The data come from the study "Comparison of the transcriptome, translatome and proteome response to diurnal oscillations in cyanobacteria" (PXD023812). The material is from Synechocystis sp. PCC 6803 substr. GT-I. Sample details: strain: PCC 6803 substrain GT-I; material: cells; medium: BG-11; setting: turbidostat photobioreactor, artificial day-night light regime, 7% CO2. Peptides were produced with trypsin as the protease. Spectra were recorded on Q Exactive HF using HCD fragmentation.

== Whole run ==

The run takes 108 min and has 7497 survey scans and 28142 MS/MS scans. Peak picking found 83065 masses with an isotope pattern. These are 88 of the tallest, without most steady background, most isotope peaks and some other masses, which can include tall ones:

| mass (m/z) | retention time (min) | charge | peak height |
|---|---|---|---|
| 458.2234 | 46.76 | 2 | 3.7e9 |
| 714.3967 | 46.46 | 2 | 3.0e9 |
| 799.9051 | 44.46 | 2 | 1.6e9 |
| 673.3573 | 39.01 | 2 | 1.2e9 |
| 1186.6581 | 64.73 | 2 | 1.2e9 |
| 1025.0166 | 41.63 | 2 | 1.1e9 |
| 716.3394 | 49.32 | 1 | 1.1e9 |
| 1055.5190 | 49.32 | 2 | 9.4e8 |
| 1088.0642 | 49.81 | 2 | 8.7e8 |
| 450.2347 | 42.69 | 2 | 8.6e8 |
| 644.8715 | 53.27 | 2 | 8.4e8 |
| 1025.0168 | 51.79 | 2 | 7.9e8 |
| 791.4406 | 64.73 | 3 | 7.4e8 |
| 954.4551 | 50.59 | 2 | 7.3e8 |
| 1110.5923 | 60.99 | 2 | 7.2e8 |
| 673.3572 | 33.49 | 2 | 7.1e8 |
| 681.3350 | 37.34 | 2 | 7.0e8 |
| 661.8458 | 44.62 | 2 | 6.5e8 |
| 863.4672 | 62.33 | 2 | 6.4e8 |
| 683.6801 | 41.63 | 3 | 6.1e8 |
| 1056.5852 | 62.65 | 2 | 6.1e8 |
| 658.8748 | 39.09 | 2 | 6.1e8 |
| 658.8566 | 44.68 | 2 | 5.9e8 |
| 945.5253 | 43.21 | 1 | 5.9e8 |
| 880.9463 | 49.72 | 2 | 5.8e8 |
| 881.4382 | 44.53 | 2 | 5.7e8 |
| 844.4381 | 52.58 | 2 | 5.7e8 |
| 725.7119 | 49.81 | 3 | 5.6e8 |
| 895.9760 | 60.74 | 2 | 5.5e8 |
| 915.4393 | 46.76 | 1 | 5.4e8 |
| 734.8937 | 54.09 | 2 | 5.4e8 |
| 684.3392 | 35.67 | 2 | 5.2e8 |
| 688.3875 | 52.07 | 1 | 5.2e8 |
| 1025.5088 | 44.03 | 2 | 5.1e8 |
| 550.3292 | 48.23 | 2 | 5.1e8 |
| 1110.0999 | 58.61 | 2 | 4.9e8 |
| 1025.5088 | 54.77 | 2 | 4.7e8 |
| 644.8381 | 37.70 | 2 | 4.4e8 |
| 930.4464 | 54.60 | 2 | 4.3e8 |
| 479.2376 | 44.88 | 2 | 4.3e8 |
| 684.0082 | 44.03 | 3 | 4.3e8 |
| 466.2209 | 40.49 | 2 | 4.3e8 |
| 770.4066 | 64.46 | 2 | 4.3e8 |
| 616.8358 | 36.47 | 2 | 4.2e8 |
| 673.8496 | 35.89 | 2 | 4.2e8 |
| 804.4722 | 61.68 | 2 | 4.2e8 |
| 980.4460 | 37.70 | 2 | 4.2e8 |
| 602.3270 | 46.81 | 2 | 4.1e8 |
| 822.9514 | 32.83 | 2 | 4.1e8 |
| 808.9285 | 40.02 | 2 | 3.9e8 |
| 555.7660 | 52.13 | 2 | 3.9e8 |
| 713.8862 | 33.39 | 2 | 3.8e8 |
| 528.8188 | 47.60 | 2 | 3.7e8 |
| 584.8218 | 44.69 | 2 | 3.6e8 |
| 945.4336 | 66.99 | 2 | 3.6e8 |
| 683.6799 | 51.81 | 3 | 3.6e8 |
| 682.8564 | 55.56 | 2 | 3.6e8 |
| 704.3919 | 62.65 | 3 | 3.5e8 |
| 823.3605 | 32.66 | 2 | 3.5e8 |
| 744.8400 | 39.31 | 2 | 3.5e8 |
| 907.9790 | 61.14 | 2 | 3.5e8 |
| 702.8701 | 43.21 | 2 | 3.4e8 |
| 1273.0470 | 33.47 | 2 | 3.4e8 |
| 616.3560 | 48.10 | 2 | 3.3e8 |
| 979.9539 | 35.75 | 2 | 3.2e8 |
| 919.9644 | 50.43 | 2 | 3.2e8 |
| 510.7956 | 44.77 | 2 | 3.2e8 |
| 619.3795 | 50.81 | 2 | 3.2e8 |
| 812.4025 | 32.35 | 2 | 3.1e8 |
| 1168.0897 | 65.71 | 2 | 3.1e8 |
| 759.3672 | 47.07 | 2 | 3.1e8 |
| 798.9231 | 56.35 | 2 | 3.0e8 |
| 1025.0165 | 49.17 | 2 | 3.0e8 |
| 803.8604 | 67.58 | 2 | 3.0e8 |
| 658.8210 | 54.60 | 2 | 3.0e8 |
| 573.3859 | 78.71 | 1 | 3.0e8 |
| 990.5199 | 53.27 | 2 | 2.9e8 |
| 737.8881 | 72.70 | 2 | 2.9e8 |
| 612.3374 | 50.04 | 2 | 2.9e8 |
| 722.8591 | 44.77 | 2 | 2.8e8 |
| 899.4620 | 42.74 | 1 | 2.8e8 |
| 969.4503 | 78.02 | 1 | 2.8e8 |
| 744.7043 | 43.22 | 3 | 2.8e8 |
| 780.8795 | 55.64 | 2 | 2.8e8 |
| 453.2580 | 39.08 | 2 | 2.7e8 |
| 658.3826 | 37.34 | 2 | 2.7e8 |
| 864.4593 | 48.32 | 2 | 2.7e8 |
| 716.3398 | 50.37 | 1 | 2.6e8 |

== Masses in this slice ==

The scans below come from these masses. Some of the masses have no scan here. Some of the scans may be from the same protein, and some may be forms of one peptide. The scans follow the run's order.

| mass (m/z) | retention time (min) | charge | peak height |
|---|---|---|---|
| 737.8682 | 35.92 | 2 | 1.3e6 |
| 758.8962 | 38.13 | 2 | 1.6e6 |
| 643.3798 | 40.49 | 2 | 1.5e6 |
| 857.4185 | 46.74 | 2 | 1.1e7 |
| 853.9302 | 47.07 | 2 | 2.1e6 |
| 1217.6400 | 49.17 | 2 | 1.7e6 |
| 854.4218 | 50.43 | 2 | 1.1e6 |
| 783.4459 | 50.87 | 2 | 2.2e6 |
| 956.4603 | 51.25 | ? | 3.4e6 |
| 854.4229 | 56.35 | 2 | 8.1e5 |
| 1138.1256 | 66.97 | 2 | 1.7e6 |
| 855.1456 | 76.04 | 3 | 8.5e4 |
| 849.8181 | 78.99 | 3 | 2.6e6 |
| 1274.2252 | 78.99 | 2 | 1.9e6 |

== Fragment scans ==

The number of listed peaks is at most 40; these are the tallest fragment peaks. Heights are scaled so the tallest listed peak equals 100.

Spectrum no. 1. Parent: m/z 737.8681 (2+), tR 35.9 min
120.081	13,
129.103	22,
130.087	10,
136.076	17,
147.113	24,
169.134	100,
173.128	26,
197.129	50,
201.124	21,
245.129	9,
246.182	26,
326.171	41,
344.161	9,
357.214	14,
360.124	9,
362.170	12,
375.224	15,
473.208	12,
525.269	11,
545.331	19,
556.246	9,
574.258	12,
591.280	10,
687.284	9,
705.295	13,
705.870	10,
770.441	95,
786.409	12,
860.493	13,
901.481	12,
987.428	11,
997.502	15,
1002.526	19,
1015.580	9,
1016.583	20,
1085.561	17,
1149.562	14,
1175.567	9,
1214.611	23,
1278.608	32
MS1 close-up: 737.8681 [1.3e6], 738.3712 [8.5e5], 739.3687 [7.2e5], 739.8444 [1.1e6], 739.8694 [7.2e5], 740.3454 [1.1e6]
Peak labels:
147.113 y1 +K
246.182 y2 +V
375.224 y3 +E
545.331 y5 +GI
770.441 y7 +PQ
901.481 y8 +M
1002.526 y9 +T
1149.562 y10 +M(+15.99)
1278.608 y11 +E
197.129 b2 +PV
326.171 b3 +E
473.208 b4 +M(+15.99)
574.258 b5 +T
705.295 b6 +M
987.428 b9 +PQG
129.103 y1-H2O
130.087 y1-NH3
357.214 y3-H2O
1085.561 y10-CH4SO
1214.611 y11-CH4SO
556.246 b5-H2O
687.284 b6-H2O
169.134 a2
705.870 precursor-CH4SO++
525.269 int PQGIE
Best match: PVEM(+15.99)TMPQGIEVK (99%)

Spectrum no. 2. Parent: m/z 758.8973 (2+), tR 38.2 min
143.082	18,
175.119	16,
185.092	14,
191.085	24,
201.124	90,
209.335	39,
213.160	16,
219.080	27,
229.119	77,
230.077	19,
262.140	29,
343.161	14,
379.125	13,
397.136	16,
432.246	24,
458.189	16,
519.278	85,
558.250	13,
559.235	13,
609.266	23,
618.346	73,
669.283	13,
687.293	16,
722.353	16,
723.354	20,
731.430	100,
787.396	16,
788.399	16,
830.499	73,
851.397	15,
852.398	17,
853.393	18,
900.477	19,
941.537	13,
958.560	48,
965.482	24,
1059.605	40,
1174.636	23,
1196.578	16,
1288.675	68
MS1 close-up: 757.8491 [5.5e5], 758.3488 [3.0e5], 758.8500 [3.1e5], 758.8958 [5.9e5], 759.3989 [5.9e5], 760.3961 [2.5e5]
Peak labels:
262.140 y2 +DK
432.246 y4 +GI
519.278 y5 +S
618.346 y6 +V
731.430 y7 +I
830.499 y8 +V
958.560 y9 +Q
1059.605 y10 +T
1174.636 y11 +N(+0.98)
1288.675 y12 +N
229.119 b2 +VE
343.161 b3 +N
458.189 b4 +N(+0.98)
559.235 b5 +T
687.293 b6 +Q
941.537 y9-NH3
669.283 b6-H2O
201.124 a2
213.160 int VI
230.077 int NN(+0.98)
Best match: VENN(+0.98)TQVIVSGIDK (99%)

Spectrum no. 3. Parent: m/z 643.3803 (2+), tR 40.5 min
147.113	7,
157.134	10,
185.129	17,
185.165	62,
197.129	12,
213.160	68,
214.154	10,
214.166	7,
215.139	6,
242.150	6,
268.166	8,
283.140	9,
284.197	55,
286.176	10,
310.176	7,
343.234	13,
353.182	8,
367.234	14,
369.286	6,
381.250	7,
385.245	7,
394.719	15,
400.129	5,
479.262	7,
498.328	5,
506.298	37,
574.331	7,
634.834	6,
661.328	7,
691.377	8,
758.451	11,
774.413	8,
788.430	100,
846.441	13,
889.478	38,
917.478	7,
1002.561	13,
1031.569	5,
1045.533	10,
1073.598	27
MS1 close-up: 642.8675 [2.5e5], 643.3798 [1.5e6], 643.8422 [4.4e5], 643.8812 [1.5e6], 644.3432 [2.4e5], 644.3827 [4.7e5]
Peak labels:
147.113 y1 +K
310.176 y2 +Y
506.298 y4 +PV
691.377 y6 +GQ
788.430 y7 +P
394.719 y7++
889.478 y8 +T
1002.561 y9 +L
1073.598 y10 +A
213.160 b2 +VL
284.197 b3 +A
498.328 b5 +LT
185.165 a2
157.134 int LA-CO
185.129 int LA
197.129 int PV
215.139 int LT
268.166 int ALT-H2O
283.140 int PGQ
286.176 int ALT
479.262 int PGQPV
214.166 b2 M+1
Best match: VLALTPGQPVYK (99%)
Further peaks fit a co-eluting peptide: QLGAAGMLSDPVK [z=2] - b2 242.150, y3 343.234, y8 846.441, y9 917.478, y11 1045.533

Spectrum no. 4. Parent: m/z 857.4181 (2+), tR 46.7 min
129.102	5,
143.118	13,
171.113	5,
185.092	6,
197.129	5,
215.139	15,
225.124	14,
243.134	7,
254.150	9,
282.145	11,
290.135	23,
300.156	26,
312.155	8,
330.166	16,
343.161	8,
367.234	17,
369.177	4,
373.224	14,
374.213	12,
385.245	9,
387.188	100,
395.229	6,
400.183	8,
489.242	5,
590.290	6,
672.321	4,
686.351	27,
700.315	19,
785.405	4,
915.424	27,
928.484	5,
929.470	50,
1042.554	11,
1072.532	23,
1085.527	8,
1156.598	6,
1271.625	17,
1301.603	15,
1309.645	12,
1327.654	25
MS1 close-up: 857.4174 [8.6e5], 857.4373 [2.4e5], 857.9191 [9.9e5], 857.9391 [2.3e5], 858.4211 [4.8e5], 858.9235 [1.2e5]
Peak labels:
290.135 y3 +PSS
387.188 y4 +P
700.315 y7 +PTD
1072.532 y10 +PFK
1301.603 y13 +GGD
243.134 b2 +EL
300.156 b3 +G
1327.654 b13
369.177 y4-H2O
225.124 b2-H2O
282.145 b3-H2O
395.229 b4-H2O
1309.645 b13-H2O
215.139 a2
143.118 int LG-CO
171.113 int LG
185.092 int PS
343.161 int IGGD
373.224 int PFK
686.351 int PFKPTD
Best match: ELGIGGDPFKPTDPPSS (90%)

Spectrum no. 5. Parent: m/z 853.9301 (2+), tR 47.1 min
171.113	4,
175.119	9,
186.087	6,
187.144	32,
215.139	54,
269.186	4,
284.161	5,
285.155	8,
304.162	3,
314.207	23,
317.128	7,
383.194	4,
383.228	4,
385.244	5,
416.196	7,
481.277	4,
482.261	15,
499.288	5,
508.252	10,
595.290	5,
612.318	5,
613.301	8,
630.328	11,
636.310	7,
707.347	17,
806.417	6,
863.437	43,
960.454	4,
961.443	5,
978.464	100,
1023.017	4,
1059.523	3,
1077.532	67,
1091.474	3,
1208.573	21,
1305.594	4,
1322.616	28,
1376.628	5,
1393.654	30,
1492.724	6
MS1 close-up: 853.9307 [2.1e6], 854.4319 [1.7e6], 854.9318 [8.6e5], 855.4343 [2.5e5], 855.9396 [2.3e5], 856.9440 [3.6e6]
Peak labels:
175.119 y1 +R
304.162 y2 +E
508.252 y4 +GF
636.310 y5 +Q
707.347 y6 +A
806.417 y7 +V
863.437 y8 +G
978.464 y9 +D
1077.532 y10 +V
1208.573 y11 +M
1322.616 y12 +N
1393.654 y13 +A
1492.724 y14 +V
215.139 b2 +TL
314.207 b3 +V
385.244 b4 +A
499.288 b5 +N
630.328 b6 +M
960.454 y9-H2O
961.443 y9-NH3
1059.523 y10-H2O
1305.594 y12-NH3
1376.628 y13-NH3
481.277 b5-H2O
482.261 b5-NH3
612.318 b6-H2O
613.301 b6-NH3
187.144 a2
171.113 int VA
186.087 int AN
285.155 int VAN
317.128 int ANM
416.196 int VANM
Best match: TLVANMVDGVAQGFER (99%)

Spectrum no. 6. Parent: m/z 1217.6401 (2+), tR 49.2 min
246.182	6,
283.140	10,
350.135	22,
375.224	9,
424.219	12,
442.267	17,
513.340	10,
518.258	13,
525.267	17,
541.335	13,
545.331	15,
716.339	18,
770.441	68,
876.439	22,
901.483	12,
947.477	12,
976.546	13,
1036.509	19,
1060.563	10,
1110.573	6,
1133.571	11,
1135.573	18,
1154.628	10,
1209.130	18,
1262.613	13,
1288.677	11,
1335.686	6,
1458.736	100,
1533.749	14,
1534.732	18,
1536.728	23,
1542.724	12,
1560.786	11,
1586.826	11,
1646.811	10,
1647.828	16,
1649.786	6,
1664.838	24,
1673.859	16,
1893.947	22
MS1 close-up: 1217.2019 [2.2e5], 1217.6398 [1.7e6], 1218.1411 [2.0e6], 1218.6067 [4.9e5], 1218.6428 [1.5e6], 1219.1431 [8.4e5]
Compared with scan 1, the neutral mass is about 959.54 Da heavier. Shared peaks include that scan's y2, y3, y5, y7 and y8. Shifted by that mass: that scan's b6 to 1664.838 (b15 here).
Peak labels:
246.182 y2 +VK
375.224 y3 +E
545.331 y5 +GI
770.441 y7 +PQ
901.483 y8 +M
1133.571 y10 +MT
1262.613 y11 +E
1458.736 y13 +PV
1586.826 y14 +K
1673.859 y15 +S
1893.947 y17 +GY
947.477 y17++
1110.573 y20++ +LNV
442.267 b4
541.335 b5 +V
976.546 b9
1664.838 b15
1135.573 b21-H2O++
513.340 a5
1209.130 precursor-NH3++
283.140 int PQG
525.267 int PQGIE
Best match: LTLNVGYSKPVEMTMPQGIEVK (99%)

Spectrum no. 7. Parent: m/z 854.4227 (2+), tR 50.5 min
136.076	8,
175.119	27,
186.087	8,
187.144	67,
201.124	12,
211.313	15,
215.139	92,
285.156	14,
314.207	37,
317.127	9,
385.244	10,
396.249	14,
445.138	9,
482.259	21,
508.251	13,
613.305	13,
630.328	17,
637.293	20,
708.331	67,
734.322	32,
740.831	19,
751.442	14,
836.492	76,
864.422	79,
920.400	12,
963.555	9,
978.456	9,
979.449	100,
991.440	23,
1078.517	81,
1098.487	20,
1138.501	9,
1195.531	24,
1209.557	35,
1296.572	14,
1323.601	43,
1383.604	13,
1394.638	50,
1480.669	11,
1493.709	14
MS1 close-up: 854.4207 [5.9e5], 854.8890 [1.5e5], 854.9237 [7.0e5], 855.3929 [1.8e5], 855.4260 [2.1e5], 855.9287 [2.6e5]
Relative to scan 5, this peptide measures about 0.99 Da heavier. Recurring here: scan 5's b2, b3, b4, b6, y1 and y4. Moved by the same mass: scan 5's y5 to 637.293, y6 to 708.331, y8 to 864.422, y9 to 979.449, y10 to 1078.517.
Peak labels:
175.119 y1 +R
508.251 y4 +GFE
637.293 y5 +Q(+0.98)
708.331 y6 +A
864.422 y8 +GV
979.449 y9 +D
1078.517 y10 +V
1209.557 y11 +M
1323.601 y12 +N
1394.638 y13 +A
1493.709 y14 +V
215.139 b2 +TL
314.207 b3 +V
385.244 b4 +A
630.328 b6 +NM
482.259 b5-NH3
613.305 b6-NH3
187.144 a2
186.087 int AN
285.156 int VAN
317.127 int ANM
Best match: TLVANMVDGVAQ(+0.98)GFER (99%)

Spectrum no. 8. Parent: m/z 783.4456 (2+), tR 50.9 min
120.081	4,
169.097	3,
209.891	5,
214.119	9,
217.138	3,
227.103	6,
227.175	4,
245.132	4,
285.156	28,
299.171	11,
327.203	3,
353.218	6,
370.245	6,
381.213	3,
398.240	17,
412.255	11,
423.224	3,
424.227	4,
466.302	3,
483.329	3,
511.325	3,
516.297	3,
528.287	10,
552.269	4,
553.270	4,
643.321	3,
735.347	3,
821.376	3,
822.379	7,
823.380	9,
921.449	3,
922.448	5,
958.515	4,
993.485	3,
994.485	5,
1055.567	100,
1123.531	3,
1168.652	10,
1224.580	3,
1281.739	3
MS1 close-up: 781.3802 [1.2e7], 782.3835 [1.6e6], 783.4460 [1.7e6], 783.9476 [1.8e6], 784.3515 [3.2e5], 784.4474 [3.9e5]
Peak labels:
516.297 y4
958.515 y9
1055.567 y10 +P
528.287 y10++
1168.652 y11 +L
1281.739 y12 +L
214.119 b2 +VN
285.156 b3 +A
398.240 b4 +L
511.325 b5 +L
381.213 b4-NH3
370.245 a4
483.329 a5
217.138 int ML-CO
227.175 int LL
245.132 int ML
299.171 int NAL
412.255 int NALL
Best match: VNALLPGAVNTPMLR (90%)

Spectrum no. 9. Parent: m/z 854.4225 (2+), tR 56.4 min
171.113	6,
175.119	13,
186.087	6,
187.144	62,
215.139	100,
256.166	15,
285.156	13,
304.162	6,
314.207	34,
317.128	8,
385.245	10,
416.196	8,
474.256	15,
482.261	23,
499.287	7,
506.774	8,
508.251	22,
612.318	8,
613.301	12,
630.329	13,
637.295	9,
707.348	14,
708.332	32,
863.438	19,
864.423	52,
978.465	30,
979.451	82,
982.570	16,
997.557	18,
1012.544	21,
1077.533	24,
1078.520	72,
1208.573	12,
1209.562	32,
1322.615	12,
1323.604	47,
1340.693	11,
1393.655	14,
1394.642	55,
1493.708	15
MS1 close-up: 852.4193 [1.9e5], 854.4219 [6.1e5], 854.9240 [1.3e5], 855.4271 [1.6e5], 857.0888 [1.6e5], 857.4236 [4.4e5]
Same precursor as scan 7, but 6 min later. Shared peaks include that scan's y6, y8, y9, y10, y11, y12, y13 and y14.
Peak labels:
175.119 y1 +R
304.162 y2 +E
508.251 y4 +GF
637.295 y5 +Q(+0.98)
708.332 y6 +A
864.423 y8 +GV
979.451 y9 +D
1078.520 y10 +V
1209.562 y11 +M
1323.604 y12 +N
1394.642 y13 +A
1493.708 y14 +V
215.139 b2 +TL
314.207 b3 +V
385.245 b4 +A
499.287 b5 +N
630.329 b6 +M
482.261 b5-NH3
612.318 b6-H2O
613.301 b6-NH3
187.144 a2
171.113 int VA
186.087 int AN
285.156 int VAN
317.128 int ANM
416.196 int VANM
Best match: TLVANMVDGVAQ(+0.98)GFER (99%)

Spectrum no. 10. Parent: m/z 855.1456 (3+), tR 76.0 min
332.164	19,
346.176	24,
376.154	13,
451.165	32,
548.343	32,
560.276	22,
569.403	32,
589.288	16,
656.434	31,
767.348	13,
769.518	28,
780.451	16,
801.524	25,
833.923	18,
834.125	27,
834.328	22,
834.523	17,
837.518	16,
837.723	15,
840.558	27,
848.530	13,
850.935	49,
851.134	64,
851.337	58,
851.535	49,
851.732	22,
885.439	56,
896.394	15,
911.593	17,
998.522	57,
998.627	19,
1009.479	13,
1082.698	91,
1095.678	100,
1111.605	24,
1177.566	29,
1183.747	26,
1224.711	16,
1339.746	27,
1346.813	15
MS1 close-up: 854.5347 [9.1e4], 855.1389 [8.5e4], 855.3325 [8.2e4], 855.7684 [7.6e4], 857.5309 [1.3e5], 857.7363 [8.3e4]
Peak labels:
569.403 y5
656.434 y6 +S
769.518 y7 +L
840.558 y8 +A
911.593 y9 +A
998.627 y10 +S
1095.678 y11 +P
548.343 y11++
1339.746 y13 +DE
332.164 b3 +ALM(+15.99)
560.276 b5 +LD
885.439 b8 +PDL
998.522 b9 +L
1111.605 b10 +L
376.154 int M(+15.99)LD
Best match: ALM(+15.99)LDPDLLLLDEPSAALSPILVK (99%)
Further peaks fit a co-eluting peptide: YSIYTPLAPLLFLAK [z=2] - y7 801.524, y10 1082.698, y11 1183.747, y12 1346.813

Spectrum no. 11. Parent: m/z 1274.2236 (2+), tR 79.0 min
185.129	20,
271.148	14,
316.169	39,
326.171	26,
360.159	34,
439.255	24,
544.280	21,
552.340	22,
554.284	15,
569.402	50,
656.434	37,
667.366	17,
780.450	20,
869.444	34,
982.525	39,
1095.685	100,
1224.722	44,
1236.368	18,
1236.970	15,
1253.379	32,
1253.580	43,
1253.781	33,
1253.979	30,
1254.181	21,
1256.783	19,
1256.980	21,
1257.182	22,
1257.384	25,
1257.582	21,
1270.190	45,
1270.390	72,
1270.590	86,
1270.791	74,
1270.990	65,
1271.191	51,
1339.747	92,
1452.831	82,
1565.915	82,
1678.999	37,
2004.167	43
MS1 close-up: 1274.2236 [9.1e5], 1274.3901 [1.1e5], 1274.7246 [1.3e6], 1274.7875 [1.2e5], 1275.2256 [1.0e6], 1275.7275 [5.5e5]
Against scan 10, this peptide measures about 15.98 Da lighter. Shared peaks include scan 10's y5, y6, y11 and y13. Moved by the same mass: that scan's b5 to 544.280, b8 to 869.444, b9 to 982.525.
Peak labels:
569.402 y5
656.434 y6 +S
1095.685 y11
1224.722 y12 +E
1339.747 y13 +D
1452.831 y14 +L
1565.915 y15 +L
1678.999 y16 +L
2004.167 y19 +PDL
185.129 b2 +AL
316.169 b3 +M
544.280 b5 +LD
869.444 b8 +PDL
982.525 b9 +L
326.171 int LDP
360.159 int MLD
439.255 int PDLL
552.340 int PDLLL
Best match: ALMLDPDLLLLDEPSAALSPILVK (90%)

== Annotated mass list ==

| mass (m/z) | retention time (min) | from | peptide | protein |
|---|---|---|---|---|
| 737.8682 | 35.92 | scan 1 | PVEM(+15.99)TMPQGIEVK | rplF |
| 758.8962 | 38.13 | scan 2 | VENN(+0.98)TQVIVSGIDK | rplF |
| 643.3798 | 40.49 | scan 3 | VLALTPGQPVYK | Circadian input-output histidine kinase CikA (P72791) |
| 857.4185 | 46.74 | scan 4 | ELGIGGDPFKPTDPPSS | Slr0326 protein (Q55533) |
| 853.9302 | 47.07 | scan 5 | TLVANMVDGVAQGFER | rplF |
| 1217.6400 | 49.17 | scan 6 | LTLNVGYSKPVEMTMPQGIEVK | rplF |
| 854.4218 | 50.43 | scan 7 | TLVANMVDGVAQ(+0.98)GFER | rplF |
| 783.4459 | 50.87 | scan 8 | VNALLPGAVNTPMLR | Short-chain alcohol dehydrogenase family (P73991) |
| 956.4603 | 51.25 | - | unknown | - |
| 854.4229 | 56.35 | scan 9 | TLVANMVDGVAQ(+0.98)GFER | rplF |
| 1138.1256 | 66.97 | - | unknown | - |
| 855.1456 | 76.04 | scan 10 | ALM(+15.99)LDPDLLLLDEPSAALSPILVK | livF |
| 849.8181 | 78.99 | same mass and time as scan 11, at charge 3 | ALMLDPDLLLLDEPSAALSPILVK | livF |
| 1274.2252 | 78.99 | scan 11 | ALMLDPDLLLLDEPSAALSPILVK | livF |

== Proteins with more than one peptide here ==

- Scans 1, 2, 5, 6, 7 and 9: 4 peptides of Large ribosomal subunit protein uL6 (rplF, P73306). These scans cover residues 70-85 and 103-138 of its 179 residues.